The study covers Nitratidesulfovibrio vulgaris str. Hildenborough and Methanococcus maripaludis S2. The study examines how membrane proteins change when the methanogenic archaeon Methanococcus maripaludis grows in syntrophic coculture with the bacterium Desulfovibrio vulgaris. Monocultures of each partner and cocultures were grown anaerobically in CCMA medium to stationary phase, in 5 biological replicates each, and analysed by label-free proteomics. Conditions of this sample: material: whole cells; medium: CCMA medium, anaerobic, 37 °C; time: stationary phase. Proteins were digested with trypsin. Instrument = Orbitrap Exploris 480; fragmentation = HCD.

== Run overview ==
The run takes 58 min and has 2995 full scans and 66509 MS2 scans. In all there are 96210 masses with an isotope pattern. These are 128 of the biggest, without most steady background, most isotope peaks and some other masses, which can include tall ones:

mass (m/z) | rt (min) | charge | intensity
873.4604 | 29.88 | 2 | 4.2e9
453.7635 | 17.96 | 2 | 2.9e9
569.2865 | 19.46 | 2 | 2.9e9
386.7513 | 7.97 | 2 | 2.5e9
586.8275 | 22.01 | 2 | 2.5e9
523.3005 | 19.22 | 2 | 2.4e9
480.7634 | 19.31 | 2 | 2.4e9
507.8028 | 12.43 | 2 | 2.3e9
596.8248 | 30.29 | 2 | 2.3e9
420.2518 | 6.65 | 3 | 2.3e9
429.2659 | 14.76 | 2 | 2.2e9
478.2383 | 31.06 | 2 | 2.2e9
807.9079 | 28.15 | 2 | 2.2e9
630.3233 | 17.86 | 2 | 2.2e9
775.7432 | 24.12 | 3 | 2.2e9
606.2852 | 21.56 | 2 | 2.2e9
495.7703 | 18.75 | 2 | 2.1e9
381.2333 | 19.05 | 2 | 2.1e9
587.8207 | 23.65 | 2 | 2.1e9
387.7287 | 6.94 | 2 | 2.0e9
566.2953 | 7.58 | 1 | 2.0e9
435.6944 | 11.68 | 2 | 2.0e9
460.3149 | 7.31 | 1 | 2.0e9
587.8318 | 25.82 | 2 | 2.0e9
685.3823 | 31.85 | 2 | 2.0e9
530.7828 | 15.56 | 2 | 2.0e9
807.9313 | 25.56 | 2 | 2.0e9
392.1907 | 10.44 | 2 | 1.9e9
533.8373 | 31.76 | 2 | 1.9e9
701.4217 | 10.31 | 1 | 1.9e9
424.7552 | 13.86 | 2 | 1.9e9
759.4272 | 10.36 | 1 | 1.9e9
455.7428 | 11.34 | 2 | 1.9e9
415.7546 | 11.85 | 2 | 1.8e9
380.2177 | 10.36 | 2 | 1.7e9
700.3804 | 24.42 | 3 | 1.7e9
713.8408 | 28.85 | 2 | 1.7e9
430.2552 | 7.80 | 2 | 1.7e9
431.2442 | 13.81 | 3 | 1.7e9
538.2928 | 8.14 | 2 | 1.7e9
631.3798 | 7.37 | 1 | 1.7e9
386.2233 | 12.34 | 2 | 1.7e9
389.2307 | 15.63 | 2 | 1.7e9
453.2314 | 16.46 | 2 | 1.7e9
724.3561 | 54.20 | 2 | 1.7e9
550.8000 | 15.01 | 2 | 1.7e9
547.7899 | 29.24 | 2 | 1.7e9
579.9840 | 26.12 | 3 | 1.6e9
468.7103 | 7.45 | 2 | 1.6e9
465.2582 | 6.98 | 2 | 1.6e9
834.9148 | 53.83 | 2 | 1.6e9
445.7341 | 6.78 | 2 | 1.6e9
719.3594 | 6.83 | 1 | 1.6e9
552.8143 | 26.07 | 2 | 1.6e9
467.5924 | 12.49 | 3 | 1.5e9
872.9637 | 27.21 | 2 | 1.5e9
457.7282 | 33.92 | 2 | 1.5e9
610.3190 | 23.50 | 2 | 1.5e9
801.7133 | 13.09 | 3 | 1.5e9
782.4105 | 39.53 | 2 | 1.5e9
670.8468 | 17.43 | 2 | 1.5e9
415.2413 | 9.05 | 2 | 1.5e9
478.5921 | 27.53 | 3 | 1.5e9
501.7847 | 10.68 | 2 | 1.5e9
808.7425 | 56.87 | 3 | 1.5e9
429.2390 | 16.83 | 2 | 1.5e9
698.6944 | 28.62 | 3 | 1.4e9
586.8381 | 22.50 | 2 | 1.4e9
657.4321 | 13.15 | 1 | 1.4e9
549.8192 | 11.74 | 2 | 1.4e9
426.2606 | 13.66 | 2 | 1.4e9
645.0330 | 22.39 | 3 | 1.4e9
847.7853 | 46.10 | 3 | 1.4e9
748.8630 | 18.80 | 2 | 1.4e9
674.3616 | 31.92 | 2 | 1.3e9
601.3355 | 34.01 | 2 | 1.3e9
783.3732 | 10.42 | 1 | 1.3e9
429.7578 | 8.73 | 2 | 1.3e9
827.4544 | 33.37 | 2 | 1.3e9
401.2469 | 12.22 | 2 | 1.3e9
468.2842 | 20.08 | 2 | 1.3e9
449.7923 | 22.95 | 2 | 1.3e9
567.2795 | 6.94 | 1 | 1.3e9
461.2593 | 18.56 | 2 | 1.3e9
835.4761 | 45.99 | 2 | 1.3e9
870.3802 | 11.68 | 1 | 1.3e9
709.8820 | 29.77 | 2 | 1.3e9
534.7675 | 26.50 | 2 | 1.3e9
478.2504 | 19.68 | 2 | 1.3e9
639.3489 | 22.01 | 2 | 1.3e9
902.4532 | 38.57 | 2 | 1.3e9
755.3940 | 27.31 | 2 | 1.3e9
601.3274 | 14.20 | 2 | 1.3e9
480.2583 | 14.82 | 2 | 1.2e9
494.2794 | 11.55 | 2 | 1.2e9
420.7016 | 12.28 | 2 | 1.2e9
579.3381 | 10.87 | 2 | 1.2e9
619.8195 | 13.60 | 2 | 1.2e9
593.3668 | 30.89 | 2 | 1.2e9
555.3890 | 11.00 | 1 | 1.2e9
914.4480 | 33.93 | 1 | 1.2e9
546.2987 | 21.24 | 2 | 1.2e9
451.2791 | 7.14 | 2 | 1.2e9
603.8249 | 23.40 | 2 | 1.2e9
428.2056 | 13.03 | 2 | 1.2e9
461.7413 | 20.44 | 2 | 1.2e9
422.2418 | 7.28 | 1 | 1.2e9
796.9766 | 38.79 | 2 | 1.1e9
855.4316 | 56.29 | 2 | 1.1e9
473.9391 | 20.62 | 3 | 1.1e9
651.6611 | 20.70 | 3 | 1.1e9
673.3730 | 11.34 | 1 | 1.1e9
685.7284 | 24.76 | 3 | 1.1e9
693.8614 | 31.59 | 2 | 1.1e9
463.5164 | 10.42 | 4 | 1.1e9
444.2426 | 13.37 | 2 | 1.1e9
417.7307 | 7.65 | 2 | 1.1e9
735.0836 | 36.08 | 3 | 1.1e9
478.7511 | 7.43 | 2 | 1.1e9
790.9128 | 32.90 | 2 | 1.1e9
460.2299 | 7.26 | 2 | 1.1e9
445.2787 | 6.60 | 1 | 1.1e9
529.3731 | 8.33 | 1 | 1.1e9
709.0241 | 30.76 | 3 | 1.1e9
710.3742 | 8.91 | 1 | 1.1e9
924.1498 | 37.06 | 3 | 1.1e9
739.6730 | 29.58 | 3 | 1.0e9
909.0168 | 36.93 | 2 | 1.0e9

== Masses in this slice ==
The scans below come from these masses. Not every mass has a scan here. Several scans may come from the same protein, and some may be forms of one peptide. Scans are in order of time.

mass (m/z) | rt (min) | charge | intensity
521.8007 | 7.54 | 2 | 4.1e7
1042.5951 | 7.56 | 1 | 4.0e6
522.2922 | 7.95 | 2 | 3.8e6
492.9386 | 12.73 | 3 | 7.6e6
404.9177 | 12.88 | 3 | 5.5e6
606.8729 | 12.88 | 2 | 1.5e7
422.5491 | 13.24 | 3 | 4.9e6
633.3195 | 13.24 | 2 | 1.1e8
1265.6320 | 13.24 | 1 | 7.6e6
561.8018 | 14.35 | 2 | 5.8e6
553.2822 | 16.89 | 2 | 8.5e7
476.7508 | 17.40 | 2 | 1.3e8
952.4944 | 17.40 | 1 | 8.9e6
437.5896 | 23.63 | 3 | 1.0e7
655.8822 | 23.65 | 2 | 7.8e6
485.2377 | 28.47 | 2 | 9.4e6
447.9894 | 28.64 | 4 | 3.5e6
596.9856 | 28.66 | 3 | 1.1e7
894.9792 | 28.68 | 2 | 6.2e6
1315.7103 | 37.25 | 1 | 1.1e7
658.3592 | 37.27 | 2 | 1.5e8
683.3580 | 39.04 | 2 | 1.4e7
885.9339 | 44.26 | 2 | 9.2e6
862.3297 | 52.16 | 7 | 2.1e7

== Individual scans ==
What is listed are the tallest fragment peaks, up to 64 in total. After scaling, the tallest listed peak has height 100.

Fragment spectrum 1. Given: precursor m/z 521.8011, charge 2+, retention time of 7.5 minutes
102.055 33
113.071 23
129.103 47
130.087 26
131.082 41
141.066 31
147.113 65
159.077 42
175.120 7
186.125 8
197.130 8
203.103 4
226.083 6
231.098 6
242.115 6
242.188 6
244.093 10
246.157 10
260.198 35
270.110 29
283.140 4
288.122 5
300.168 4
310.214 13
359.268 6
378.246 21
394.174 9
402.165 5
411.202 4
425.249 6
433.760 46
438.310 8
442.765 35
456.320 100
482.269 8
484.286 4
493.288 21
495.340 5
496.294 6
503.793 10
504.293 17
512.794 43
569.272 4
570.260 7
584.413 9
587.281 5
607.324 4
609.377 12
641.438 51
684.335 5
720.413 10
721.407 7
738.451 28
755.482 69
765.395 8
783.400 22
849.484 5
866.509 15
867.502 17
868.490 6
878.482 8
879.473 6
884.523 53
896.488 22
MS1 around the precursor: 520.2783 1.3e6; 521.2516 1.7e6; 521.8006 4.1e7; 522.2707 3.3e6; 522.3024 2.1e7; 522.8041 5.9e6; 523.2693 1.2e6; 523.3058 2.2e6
Hits:
  GTENGKPVLK (prob. 99%)
Source protein: Superoxide dismutase (sodB, Q729E1, Nitratidesulfovibrio vulgaris)
What each peak is:
m/z 147.113: y1
m/z 260.198: y2
m/z 359.268: y3
m/z 456.320: y4
m/z 584.413: y5
m/z 641.438: y6
m/z 755.482: y7
m/z 378.246: y7++
m/z 884.523: y8
m/z 442.765: y8++
m/z 493.288: y9++
m/z 159.077: b2
m/z 288.122: b3
m/z 402.165: b4
m/z 587.281: b6
m/z 684.335: b7
m/z 783.400: b8
m/z 896.488: b9
m/z 129.103: y1-H2O
m/z 130.087: y1-NH3
m/z 242.188: y2-H2O
m/z 438.310: y4-H2O
m/z 738.451: y7-NH3
m/z 866.509: y8-H2O
m/z 867.502: y8-NH3
m/z 433.760: y8-H2O++
m/z 484.286: y9-H2O++
m/z 141.066: b2-H2O
m/z 270.110: b3-H2O
m/z 569.272: b6-H2O
m/z 570.260: b6-NH3
m/z 765.395: b8-H2O
m/z 878.482: b9-H2O
m/z 131.082: a2
m/z 868.490: a9
m/z 512.794: precursor-H2O++
m/z 186.125: GK internal
m/z 197.130: PV internal
m/z 203.103: TE-CO internal
m/z 226.083: EN-H2O internal
m/z 231.098: TE internal
m/z 244.093: EN internal
m/z 300.168: NGK internal
m/z 310.214: PVL internal
m/z 102.055: immonium E

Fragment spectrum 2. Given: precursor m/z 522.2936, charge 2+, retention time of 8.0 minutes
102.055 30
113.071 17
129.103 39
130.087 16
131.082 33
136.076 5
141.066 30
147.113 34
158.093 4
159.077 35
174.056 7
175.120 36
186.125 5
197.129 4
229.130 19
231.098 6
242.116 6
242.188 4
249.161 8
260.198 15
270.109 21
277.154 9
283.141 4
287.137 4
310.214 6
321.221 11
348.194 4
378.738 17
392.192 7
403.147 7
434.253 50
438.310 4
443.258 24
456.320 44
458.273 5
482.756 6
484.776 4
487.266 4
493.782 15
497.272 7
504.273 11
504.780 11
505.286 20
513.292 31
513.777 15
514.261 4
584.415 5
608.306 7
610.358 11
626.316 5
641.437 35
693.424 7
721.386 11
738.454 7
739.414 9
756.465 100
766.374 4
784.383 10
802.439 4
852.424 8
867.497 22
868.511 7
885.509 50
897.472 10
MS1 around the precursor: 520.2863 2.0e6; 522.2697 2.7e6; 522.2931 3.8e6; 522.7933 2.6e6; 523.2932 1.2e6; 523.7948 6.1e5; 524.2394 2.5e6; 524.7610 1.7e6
Compared with scan 1, this peptide measures about 0.98 Da heavier. The peaks in common include scan 1's b2, y1, y2, y4, y5 and y6. Moved by the same mass, divided by the ion's charge: scan 1's b4 to 403.147, b8 to 784.383, b9 to 897.472, y7 to 756.465, y7++ to 378.738.
Hits:
  GTEN[Deamidated]GKPVLK (prob. 99%)
Source protein: Superoxide dismutase (sodB, Q729E1, Nitratidesulfovibrio vulgaris)
What each peak is:
m/z 147.113: y1
m/z 260.198: y2
m/z 456.320: y4
m/z 584.415: y5
m/z 641.437: y6
m/z 321.221: y6++
m/z 756.465: y7
m/z 378.738: y7++
m/z 885.509: y8
m/z 443.258: y8++
m/z 493.782: y9++
m/z 159.077: b2
m/z 403.147: b4
m/z 784.383: b8
m/z 897.472: b9
m/z 129.103: y1-H2O
m/z 130.087: y1-NH3
m/z 242.188: y2-H2O
m/z 438.310: y4-H2O
m/z 867.497: y8-H2O
m/z 434.253: y8-H2O++
m/z 484.776: y9-H2O++
m/z 141.066: b2-H2O
m/z 270.109: b3-H2O
m/z 766.374: b8-H2O
m/z 131.082: a2
m/z 513.292: precursor-H2O++
m/z 513.777: precursor-NH3++
m/z 186.125: GK internal
m/z 197.129: PV internal
m/z 231.098: TE internal
m/z 310.214: PVL internal
m/z 102.055: immonium E

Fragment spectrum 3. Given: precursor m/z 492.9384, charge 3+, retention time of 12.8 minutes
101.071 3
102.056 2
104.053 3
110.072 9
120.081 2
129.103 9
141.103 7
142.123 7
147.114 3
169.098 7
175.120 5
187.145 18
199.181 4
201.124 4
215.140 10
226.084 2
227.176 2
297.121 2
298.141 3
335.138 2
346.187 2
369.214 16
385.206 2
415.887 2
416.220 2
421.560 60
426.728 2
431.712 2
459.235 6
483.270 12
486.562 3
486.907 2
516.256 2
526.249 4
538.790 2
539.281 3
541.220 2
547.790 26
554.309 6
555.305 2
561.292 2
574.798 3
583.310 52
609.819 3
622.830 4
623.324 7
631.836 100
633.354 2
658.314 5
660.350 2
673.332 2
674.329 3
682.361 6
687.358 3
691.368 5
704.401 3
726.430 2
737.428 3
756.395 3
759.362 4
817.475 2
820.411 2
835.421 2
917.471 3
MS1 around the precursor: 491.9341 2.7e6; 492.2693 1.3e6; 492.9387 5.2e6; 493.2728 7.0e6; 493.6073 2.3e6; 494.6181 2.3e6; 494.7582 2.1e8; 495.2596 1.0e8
Hits:
  ITPAELDAHRTPR (prob. 99%)
Source protein: Aminotransferase (aspB, Q725H3, Nitratidesulfovibrio vulgaris)
What each peak is:
m/z 175.120: y1
m/z 369.214: y6++
m/z 426.728: y7++
m/z 483.270: y8++
m/z 547.790: y9++
m/z 583.310: y10++
m/z 631.836: y11++
m/z 421.560: y11+++
m/z 682.361: y12++
m/z 215.140: b2
m/z 835.421: y7-NH3
m/z 538.790: y9-H2O++
m/z 539.281: y9-NH3++
m/z 574.798: y10-NH3++
m/z 622.830: y11-H2O++
m/z 623.324: y11-NH3++
m/z 187.145: a2
m/z 141.103: PA-CO internal
m/z 169.098: PA internal
m/z 298.141: PAE internal
m/z 102.056: immonium E
m/z 110.072: immonium H

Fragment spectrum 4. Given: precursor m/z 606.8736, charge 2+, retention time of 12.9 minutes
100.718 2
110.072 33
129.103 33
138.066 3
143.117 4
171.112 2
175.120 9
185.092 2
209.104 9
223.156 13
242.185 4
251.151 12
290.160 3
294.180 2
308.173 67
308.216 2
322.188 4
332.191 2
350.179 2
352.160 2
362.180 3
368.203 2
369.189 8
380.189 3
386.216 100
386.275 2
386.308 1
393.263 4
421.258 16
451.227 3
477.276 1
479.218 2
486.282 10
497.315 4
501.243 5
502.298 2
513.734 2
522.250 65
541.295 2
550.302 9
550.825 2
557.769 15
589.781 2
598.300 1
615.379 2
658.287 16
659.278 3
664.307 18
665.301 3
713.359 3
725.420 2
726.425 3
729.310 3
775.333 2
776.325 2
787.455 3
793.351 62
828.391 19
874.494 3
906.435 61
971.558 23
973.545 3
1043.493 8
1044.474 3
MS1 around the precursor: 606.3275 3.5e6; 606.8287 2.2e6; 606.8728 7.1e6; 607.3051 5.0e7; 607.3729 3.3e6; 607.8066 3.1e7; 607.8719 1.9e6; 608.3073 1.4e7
Hits:
  IKPSATLAVNAK (prob. 90%)
Source protein: Aminotransferase (aspB, Q725H3, Nitratidesulfovibrio vulgaris)
What each peak is:
m/z 332.191: y3
m/z 502.298: y5
m/z 615.379: y6
m/z 787.455: y8
m/z 874.494: y9
m/z 971.558: y10
m/z 486.282: y10++
m/z 242.185: b2
m/z 497.315: b5
m/z 129.103: y1-H2O
m/z 477.276: y10-H2O++
Looks chimeric with: VAHIEYDPNR, charge 2, m/z 607.31; its peaks: b2 171.112, y1 175.120, b3 308.173, y3 386.216, y4 501.243, y5 664.307, b6 713.359, y8 1043.493

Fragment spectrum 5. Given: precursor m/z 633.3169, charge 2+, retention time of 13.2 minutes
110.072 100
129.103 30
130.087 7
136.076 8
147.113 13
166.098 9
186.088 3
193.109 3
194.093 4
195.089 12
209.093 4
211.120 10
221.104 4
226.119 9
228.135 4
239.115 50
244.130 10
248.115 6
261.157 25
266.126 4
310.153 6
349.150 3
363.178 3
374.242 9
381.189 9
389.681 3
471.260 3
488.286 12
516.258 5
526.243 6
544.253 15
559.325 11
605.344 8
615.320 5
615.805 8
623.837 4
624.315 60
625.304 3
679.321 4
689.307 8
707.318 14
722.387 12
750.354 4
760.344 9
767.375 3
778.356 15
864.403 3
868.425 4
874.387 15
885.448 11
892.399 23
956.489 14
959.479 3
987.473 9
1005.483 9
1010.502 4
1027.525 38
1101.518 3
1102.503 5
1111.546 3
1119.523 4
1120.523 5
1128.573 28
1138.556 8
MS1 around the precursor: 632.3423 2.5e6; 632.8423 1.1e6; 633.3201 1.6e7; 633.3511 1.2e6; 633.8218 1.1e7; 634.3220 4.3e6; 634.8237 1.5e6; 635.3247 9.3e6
Hits:
  HTAAYYANLNK (prob. 90%)
Source protein: Superoxide dismutase (sodB, Q729E1, Nitratidesulfovibrio vulgaris)
What each peak is:
m/z 147.113: y1
m/z 261.157: y2
m/z 374.242: y3
m/z 488.286: y4
m/z 559.325: y5
m/z 722.387: y6
m/z 885.448: y7
m/z 956.489: y8
m/z 1027.525: y9
m/z 1128.573: y10
m/z 239.115: b2
m/z 310.153: b3
m/z 381.189: b4
m/z 544.253: b5
m/z 707.318: b6
m/z 778.356: b7
m/z 389.681: b7++
m/z 892.399: b8
m/z 1005.483: b9
m/z 1119.523: b10
m/z 129.103: y1-H2O
m/z 130.087: y1-NH3
m/z 244.130: y2-NH3
m/z 471.260: y4-NH3
m/z 868.425: y7-NH3
m/z 1010.502: y9-NH3
m/z 1111.546: y10-NH3
m/z 221.104: b2-H2O
m/z 363.178: b4-H2O
m/z 526.243: b5-H2O
m/z 689.307: b6-H2O
m/z 760.344: b7-H2O
m/z 874.387: b8-H2O
m/z 987.473: b9-H2O
m/z 1101.518: b10-H2O
m/z 1102.503: b10-NH3
m/z 211.120: a2
m/z 516.258: a5
m/z 679.321: a6
m/z 750.354: a7
m/z 864.403: a8
m/z 624.315: precursor-H2O++
m/z 186.088: AN internal
m/z 228.135: NL internal
m/z 349.150: YAN internal
m/z 110.072: immonium H
m/z 136.076: immonium Y
m/z 1120.523: b10 M+1

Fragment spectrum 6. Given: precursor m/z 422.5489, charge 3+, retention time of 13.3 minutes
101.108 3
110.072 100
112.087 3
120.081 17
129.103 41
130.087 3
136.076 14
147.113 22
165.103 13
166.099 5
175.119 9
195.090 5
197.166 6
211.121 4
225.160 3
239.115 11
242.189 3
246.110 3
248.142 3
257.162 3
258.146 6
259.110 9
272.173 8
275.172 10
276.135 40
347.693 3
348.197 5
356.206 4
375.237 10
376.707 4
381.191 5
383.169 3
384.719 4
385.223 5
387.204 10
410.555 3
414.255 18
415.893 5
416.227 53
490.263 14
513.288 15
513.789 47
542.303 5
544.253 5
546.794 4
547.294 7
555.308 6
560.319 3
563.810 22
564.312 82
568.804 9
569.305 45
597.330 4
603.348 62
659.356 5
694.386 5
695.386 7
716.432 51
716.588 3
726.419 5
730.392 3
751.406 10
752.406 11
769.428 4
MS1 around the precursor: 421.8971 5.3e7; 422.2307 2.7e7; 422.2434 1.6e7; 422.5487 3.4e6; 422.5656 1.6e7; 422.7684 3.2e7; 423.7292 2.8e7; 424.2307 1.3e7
The same neutral mass as scan 5, at another charge and at about the same time. The peaks in common include that scan's b2, b4, b5 and y1.
Hits:
  HTAAYYANLNK (prob. 85%)
  something else (prob. 15%)
Source protein: Superoxide dismutase (sodB, Q729E1, Nitratidesulfovibrio vulgaris)
What each peak is:
m/z 147.113: y1
m/z 239.115: b2
m/z 381.191: b4
m/z 544.253: b5
m/z 129.103: y1-H2O
m/z 130.087: y1-NH3
m/z 542.303: y5-NH3
m/z 211.121: a2
m/z 101.108: immonium K
m/z 110.072: immonium H
m/z 136.076: immonium Y

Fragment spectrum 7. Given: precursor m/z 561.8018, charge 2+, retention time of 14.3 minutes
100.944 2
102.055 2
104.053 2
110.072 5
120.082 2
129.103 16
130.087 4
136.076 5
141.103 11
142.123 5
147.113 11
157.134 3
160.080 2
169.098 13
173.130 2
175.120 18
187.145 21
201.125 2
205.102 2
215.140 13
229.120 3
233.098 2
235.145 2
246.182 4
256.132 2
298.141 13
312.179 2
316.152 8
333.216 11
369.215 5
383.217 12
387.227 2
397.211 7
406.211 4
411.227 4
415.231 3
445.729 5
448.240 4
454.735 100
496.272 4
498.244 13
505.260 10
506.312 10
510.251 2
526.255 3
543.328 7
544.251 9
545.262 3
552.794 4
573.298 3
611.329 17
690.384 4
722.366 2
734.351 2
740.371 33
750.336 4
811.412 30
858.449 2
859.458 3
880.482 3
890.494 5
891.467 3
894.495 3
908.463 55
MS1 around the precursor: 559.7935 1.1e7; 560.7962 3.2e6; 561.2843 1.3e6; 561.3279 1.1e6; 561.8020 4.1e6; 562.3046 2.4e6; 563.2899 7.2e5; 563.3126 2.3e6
Relative to scan 3, the neutral mass is about 354.20 Da lighter. Recurring here: scan 3's b2 and y1. Shifted by that mass, divided by the ion's charge: that scan's y10++ to 406.211 (y7++ here), y11++ to 454.735 (y8++ here), y12++ to 505.260 (y9++ here).
Hits:
  ITPAELDAHR (prob. 99%)
Source protein: Aminotransferase (aspB, Q725H3, Nitratidesulfovibrio vulgaris)
What each peak is:
m/z 175.120: y1
m/z 312.179: y2
m/z 383.217: y3
m/z 498.244: y4
m/z 611.329: y5
m/z 406.211: y7++
m/z 908.463: y8
m/z 454.735: y8++
m/z 505.260: y9++
m/z 215.140: b2
m/z 445.729: y8-H2O++
m/z 187.145: a2
m/z 552.794: precursor-H2O++
m/z 141.103: PA-CO internal
m/z 169.098: PA internal
m/z 201.125: LD-CO internal
m/z 229.120: LD internal
m/z 298.141: PAE internal
m/z 411.227: PAEL internal
m/z 526.255: PAELD internal
m/z 102.055: immonium E
m/z 110.072: immonium H

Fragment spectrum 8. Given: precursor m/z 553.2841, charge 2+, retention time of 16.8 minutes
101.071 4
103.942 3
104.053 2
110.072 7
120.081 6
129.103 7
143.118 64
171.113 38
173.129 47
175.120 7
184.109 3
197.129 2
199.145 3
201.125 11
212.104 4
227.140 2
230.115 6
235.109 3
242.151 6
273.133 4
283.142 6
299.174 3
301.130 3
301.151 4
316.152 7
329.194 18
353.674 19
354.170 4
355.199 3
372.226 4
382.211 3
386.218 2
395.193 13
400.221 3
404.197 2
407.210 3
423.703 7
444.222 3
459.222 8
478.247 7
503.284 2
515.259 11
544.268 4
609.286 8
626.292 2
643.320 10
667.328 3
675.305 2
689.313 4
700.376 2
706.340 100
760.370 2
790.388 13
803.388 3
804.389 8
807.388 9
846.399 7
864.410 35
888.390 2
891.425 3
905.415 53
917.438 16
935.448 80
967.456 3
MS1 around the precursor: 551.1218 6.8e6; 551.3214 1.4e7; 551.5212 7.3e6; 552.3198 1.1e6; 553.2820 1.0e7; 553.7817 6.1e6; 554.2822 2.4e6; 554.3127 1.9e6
Hits:
  AVAGTPMATMR (prob. 99%)
Source protein: Superoxide dismutase (sodB, Q729E1, Nitratidesulfovibrio vulgaris)
What each peak is:
m/z 175.120: y1
m/z 407.210: y3
m/z 478.247: y4
m/z 609.286: y5
m/z 706.340: y6
m/z 353.674: y6++
m/z 807.388: y7
m/z 404.197: y7++
m/z 864.410: y8
m/z 935.448: y9
m/z 171.113: b2
m/z 242.151: b3
m/z 299.174: b4
m/z 400.221: b5
m/z 689.313: y6-NH3
m/z 395.193: y7-H2O++
m/z 846.399: y8-H2O
m/z 423.703: y8-H2O++
m/z 917.438: y9-H2O
m/z 459.222: y9-H2O++
m/z 382.211: b5-H2O
m/z 143.118: a2
m/z 372.226: a5
m/z 212.104: AGT-H2O internal
m/z 230.115: AGT internal
m/z 104.053: immonium M
Looks chimeric with: TVDFQADGPR, charge 2, m/z 553.27; its peaks: b2 201.125, b3 316.152, y3 329.194, y4 444.222, y5 515.259, y6 643.320, y7 790.388, y8 905.415

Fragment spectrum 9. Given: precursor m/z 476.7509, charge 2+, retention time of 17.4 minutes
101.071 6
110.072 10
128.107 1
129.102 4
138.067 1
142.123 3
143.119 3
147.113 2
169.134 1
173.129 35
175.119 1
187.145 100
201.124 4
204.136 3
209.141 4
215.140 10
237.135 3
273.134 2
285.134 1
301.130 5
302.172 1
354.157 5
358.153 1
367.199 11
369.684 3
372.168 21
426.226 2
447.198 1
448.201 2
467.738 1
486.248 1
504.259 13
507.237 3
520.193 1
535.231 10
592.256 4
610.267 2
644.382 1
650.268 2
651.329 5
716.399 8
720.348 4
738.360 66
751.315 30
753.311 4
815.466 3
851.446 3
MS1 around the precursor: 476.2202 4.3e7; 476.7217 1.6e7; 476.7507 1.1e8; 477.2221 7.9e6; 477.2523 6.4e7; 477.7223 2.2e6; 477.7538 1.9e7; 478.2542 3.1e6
Hits:
  TISFHYGK (prob. 99%)
Source protein: Superoxide dismutase (sodB, Q729E1, Nitratidesulfovibrio vulgaris)
What each peak is:
m/z 147.113: y1
m/z 204.136: y2
m/z 367.199: y3
m/z 504.259: y4
m/z 651.329: y5
m/z 738.360: y6
m/z 369.684: y6++
m/z 851.446: y7
m/z 426.226: y7++
m/z 215.140: b2
m/z 302.172: b3
m/z 129.102: y1-H2O
m/z 486.248: y4-H2O
m/z 720.348: y6-H2O
m/z 187.145: a2
m/z 173.129: IS-CO internal
m/z 201.124: IS internal
m/z 273.134: HY-CO internal
m/z 285.134: FH internal
m/z 301.130: HY internal
m/z 354.157: SFH-H2O internal
m/z 358.153: HYG internal
m/z 372.168: SFH internal
m/z 448.201: FHY internal
m/z 535.231: SFHY internal
m/z 110.072: immonium H

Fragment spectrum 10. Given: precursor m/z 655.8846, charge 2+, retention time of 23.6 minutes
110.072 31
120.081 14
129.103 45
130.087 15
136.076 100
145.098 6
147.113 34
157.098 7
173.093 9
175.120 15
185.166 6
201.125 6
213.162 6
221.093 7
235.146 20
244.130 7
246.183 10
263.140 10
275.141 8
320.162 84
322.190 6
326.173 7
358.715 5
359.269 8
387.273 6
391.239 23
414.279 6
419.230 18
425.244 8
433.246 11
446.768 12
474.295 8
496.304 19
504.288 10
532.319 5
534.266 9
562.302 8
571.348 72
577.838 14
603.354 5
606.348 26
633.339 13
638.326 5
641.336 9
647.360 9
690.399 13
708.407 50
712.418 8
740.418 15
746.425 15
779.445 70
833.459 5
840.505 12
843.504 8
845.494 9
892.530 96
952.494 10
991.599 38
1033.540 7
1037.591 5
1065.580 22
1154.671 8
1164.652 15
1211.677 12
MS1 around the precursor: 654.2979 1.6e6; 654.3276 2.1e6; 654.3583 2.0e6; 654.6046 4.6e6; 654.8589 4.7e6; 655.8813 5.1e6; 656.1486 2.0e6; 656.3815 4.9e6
Hits:
  VGYVLAHPDLVK (prob. 99%)
Source protein: Aminotransferase (aspB, Q725H3, Nitratidesulfovibrio vulgaris)
What each peak is:
m/z 147.113: y1
m/z 246.183: y2
m/z 359.269: y3
m/z 474.295: y4
m/z 571.348: y5
m/z 708.407: y6
m/z 779.445: y7
m/z 892.530: y8
m/z 446.768: y8++
m/z 991.599: y9
m/z 496.304: y9++
m/z 1154.671: y10
m/z 577.838: y10++
m/z 1211.677: y11
m/z 606.348: y11++
m/z 157.098: b2
m/z 320.162: b3
m/z 419.230: b4
m/z 532.319: b5
m/z 603.354: b6
m/z 740.418: b7
m/z 952.494: b9
m/z 1065.580: b10
m/z 1164.652: b11
m/z 130.087: y1-NH3
m/z 690.399: y6-H2O
m/z 129.103: a2
m/z 391.239: a4
m/z 712.418: a7
m/z 1037.591: a10
m/z 185.166: VL-CO internal
m/z 213.162: VL internal
m/z 221.093: GY internal
m/z 235.146: YV-CO internal
m/z 263.140: YV internal
m/z 322.190: LAH internal
m/z 326.173: PDL internal
m/z 425.244: PDLV internal
m/z 433.246: GYVL internal
m/z 110.072: immonium H
m/z 136.076: immonium Y

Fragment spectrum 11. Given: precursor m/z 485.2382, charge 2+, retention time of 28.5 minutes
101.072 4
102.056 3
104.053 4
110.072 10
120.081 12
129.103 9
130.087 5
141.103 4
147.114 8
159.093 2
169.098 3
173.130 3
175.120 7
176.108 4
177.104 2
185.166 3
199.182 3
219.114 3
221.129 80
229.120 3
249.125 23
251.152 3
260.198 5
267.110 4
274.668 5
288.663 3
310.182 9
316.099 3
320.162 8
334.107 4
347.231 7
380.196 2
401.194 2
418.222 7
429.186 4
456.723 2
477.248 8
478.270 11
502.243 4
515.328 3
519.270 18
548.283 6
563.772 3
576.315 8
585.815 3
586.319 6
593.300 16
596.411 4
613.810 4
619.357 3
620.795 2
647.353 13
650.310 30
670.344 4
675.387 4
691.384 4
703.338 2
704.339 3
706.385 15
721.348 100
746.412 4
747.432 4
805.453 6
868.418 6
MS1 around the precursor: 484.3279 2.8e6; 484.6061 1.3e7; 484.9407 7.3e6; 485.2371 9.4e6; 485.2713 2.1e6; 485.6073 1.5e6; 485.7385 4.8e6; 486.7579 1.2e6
Hits:
  TFAMTGWR (prob. 99%)
Source protein: Aminotransferase (aspB, Q725H3, Nitratidesulfovibrio vulgaris)
What each peak is:
m/z 175.120: y1
m/z 418.222: y3
m/z 519.270: y4
m/z 650.310: y5
m/z 721.348: y6
m/z 868.418: y7
m/z 249.125: b2
m/z 320.162: b3
m/z 401.194: y3-NH3
m/z 502.243: y4-NH3
m/z 703.338: y6-H2O
m/z 221.129: a2
m/z 219.114: FA internal
m/z 104.053: immonium M
m/z 120.081: immonium F
m/z 159.093: immonium W
Looks chimeric with: APLHEVVLDMSIK, charge 3, m/z 484.60; its peaks: y1 147.114, b2 169.098, y2 260.198, y3 347.231, y4 478.270, b5 548.283, y5 593.300, b6 647.353, y6 706.385, y7 805.453

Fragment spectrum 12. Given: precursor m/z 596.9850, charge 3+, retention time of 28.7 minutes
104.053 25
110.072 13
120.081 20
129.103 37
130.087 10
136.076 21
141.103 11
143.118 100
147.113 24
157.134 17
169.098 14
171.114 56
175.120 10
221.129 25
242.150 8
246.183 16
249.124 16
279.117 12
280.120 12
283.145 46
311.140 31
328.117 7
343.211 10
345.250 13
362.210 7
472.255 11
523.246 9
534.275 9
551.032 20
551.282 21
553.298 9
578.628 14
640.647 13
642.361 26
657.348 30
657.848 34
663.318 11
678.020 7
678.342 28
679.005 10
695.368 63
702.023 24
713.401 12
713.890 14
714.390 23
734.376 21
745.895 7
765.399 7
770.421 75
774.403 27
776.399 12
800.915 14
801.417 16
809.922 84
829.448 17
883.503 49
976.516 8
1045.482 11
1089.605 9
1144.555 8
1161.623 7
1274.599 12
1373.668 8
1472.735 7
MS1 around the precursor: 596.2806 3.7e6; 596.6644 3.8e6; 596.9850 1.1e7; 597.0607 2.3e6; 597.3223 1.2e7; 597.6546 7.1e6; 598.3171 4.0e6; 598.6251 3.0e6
Compared with scan 8, this peptide measures about 683.38 Da heavier. The peaks in common include scan 8's b2 and b3. Shifted by that mass, divided by the ion's charge: scan 8's y6++ to 695.368 (y12++ here), y7++ to 745.895 (y13++ here).
Hits:
  AVAGTPMATMRLEDVVK (prob. 99%)
Source protein: Superoxide dismutase (sodB, Q729E1, Nitratidesulfovibrio vulgaris)
What each peak is:
m/z 147.113: y1
m/z 246.183: y2
m/z 345.250: y3
m/z 695.368: y12++
m/z 745.895: y13++
m/z 774.403: y14++
m/z 809.922: y15++
m/z 171.114: b2
m/z 242.150: b3
m/z 129.103: y1-H2O
m/z 130.087: y1-NH3
m/z 765.399: y14-H2O++
m/z 800.915: y15-H2O++
m/z 143.118: a2
m/z 104.053: immonium M
m/z 801.417: y15-H2O++ M+1

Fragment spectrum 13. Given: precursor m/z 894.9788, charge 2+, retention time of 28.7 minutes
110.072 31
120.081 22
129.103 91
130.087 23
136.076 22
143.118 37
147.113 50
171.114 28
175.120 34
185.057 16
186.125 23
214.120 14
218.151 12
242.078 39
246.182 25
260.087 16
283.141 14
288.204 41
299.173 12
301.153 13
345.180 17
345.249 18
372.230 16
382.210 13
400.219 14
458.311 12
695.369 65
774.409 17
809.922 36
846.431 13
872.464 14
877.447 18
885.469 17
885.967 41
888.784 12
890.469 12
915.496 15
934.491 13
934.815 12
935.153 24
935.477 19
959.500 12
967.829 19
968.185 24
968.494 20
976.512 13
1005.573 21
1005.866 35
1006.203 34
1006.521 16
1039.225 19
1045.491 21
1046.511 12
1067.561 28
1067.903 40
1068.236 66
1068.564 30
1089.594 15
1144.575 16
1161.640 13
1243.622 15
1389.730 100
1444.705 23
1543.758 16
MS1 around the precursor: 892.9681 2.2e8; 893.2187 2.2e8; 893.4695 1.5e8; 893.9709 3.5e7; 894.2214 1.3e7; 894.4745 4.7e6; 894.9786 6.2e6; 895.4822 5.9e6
Same neutral mass as scan 12, in a different charge state and at about the same time. Recurring here: scan 12's b2, y1, y2, y3, y12++, y14++ and y15++.
Hits:
  AVAGTPMATMRLEDVVK (prob. 99%)
Source protein: Superoxide dismutase (sodB, Q729E1, Nitratidesulfovibrio vulgaris)
What each peak is:
m/z 147.113: y1
m/z 246.182: y2
m/z 345.249: y3
m/z 1161.640: y10
m/z 1389.730: y12
m/z 695.369: y12++
m/z 774.409: y14++
m/z 809.922: y15++
m/z 171.114: b2
m/z 299.173: b4
m/z 400.219: b5
m/z 1444.705: b14
m/z 1543.758: b15
m/z 129.103: y1-H2O
m/z 130.087: y1-NH3
m/z 382.210: b5-H2O
m/z 143.118: a2
m/z 885.967: precursor-H2O++

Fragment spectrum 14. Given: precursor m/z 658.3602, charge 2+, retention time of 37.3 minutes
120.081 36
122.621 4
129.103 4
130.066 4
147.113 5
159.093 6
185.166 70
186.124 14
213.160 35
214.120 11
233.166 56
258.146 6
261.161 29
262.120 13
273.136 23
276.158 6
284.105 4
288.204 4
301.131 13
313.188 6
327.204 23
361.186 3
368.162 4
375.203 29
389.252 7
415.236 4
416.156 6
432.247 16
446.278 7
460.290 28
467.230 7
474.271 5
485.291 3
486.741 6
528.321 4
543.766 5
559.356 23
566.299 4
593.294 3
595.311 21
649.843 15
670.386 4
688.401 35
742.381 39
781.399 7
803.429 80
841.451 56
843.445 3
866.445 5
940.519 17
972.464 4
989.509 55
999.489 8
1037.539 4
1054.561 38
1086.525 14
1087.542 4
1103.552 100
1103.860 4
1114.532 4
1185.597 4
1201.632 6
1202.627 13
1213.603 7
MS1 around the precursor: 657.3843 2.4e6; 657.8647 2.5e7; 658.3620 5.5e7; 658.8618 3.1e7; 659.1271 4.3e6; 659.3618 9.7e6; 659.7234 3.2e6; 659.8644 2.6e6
Hits:
  LVNWDEVATRL (prob. 99%)
Source protein: Superoxide dismutase (sodB, Q729E1, Nitratidesulfovibrio vulgaris)
What each peak is:
m/z 288.204: y2
m/z 389.252: y3
m/z 460.290: y4
m/z 559.356: y5
m/z 688.401: y6
m/z 803.429: y7
m/z 989.509: y8
m/z 1103.552: y9
m/z 1202.627: y10
m/z 213.160: b2
m/z 327.204: b3
m/z 670.386: y6-H2O
m/z 486.741: y8-NH3++
m/z 1086.525: y9-NH3
m/z 543.766: y9-NH3++
m/z 1185.597: y10-NH3
m/z 185.166: a2
m/z 649.843: precursor-NH3++
m/z 186.124: VN-CO internal
m/z 214.120: VN internal
m/z 273.136: NW-CO internal
m/z 301.131: NW internal
m/z 416.156: NWD internal
m/z 159.093: immonium W

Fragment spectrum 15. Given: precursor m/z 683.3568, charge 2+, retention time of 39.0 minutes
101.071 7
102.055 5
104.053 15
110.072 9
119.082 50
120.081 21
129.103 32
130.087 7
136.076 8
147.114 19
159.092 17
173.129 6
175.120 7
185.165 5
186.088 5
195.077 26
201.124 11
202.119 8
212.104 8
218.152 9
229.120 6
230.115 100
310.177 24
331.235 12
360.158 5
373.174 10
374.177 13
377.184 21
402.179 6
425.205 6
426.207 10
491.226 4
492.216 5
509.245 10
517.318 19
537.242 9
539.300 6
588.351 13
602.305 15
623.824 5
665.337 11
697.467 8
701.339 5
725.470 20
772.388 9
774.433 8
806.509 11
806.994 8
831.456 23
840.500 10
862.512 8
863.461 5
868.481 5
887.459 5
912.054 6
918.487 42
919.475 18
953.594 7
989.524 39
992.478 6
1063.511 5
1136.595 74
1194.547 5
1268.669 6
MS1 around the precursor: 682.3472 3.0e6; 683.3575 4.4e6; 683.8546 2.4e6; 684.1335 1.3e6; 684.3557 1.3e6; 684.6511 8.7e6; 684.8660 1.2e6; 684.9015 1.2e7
Hits:
  TQFASGWAWLAK (prob. 99%)
Source protein: Superoxide dismutase (sodB, Q729E1, Nitratidesulfovibrio vulgaris)
What each peak is:
m/z 147.114: y1
m/z 218.152: y2
m/z 331.235: y3
m/z 517.318: y4
m/z 588.351: y5
m/z 774.433: y6
m/z 831.456: y7
m/z 918.487: y8
m/z 989.524: y9
m/z 1136.595: y10
m/z 230.115: b2
m/z 377.184: b3
m/z 129.103: y1-H2O
m/z 130.087: y1-NH3
m/z 201.124: y2-NH3
m/z 623.824: y11-H2O++
m/z 212.104: b2-H2O
m/z 360.158: b3-NH3
m/z 202.119: a2
m/z 402.179: ASGW internal
m/z 101.071: immonium Q
m/z 120.081: immonium F
m/z 159.092: immonium W

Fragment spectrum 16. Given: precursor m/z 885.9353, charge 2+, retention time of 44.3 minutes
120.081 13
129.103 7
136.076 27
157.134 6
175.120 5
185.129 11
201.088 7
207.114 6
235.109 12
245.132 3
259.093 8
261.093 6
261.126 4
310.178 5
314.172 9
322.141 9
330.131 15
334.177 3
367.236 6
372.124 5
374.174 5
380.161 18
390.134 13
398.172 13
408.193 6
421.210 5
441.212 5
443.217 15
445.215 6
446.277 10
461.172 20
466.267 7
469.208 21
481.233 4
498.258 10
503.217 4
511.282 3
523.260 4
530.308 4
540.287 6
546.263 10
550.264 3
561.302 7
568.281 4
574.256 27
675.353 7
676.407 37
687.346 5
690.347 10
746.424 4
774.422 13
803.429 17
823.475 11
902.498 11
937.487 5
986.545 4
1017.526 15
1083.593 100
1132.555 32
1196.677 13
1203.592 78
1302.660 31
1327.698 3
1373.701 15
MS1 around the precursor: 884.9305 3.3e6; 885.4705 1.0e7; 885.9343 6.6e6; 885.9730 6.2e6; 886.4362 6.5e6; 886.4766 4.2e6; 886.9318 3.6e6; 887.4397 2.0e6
Hits:
  FSYAVADDVLEDALSR (prob. 99%)
Source protein: Aminotransferase (aspB, Q725H3, Nitratidesulfovibrio vulgaris)
What each peak is:
m/z 175.120: y1
m/z 446.277: y4
m/z 561.302: y5
m/z 690.347: y6
m/z 803.429: y7
m/z 902.498: y8
m/z 1017.526: y9
m/z 1132.555: y10
m/z 1203.592: y11
m/z 1302.660: y12
m/z 1373.701: y13
m/z 687.346: y13++
m/z 235.109: b2
m/z 398.172: b3
m/z 469.208: b4
m/z 568.281: b5
m/z 380.161: b3-H2O
m/z 550.264: b5-H2O
m/z 207.114: a2
m/z 441.212: a4
m/z 540.287: a5
m/z 322.141: SYA internal
m/z 330.131: DDV internal
m/z 334.177: YAV internal
m/z 421.210: SYAV internal
m/z 120.081: immonium F
m/z 136.076: immonium Y
Looks chimeric with: IAEEMIPYFPLGVYK, charge 2, m/z 885.47; its peaks: b2 185.129, y2 310.178, b3 314.172, b4 443.217, y4 466.267, b5 574.256, y6 676.407, y7 823.475, y8 986.545, y9 1083.593, y10 1196.677

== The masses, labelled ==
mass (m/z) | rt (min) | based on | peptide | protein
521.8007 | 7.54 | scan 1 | GTENGKPVLK | sodB
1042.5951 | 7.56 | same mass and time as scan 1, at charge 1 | GTENGKPVLK | sodB
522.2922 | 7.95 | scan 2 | GTEN[Deamidated]GKPVLK | sodB
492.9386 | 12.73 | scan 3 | ITPAELDAHRTPR | aspB
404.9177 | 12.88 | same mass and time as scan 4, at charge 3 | IKPSATLAVNAK | aspB
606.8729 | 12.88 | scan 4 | IKPSATLAVNAK | aspB
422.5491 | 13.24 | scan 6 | HTAAYYANLNK | sodB
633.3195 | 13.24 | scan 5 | HTAAYYANLNK | sodB
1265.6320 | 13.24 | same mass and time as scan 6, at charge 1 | HTAAYYANLNK | sodB
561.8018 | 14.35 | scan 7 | ITPAELDAHR | aspB
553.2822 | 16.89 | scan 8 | AVAGTPMATMR | sodB
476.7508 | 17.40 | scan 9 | TISFHYGK | sodB
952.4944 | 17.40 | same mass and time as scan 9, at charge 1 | TISFHYGK | sodB
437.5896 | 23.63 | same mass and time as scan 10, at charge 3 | VGYVLAHPDLVK | aspB
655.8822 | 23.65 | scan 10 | VGYVLAHPDLVK | aspB
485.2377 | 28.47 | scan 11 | TFAMTGWR | aspB
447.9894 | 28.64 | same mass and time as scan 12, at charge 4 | AVAGTPMATMRLEDVVK | sodB
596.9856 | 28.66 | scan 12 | AVAGTPMATMRLEDVVK | sodB
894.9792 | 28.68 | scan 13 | AVAGTPMATMRLEDVVK | sodB
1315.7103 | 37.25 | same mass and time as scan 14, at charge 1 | LVNWDEVATRL | sodB
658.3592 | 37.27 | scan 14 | LVNWDEVATRL | sodB
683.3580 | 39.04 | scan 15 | TQFASGWAWLAK | sodB
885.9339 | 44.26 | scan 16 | FSYAVADDVLEDALSR | aspB
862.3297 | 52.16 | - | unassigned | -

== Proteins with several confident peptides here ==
- Scans 1, 2, 5, 6, 8, 9, 12, 13, 14 and 15: 7 peptides of Superoxide dismutase (sodB, Q729E1, Nitratidesulfovibrio vulgaris). These scans cover residues 19-54, 118-139 and 186-196 of its 196 residues.
- Scans 3, 4, 7, 10, 11 and 16: 6 peptides of Aminotransferase (aspB, Q725H3, Nitratidesulfovibrio vulgaris). These scans cover residues 10-21, 151-163, 238-257 and 368-383 of its 390 residues.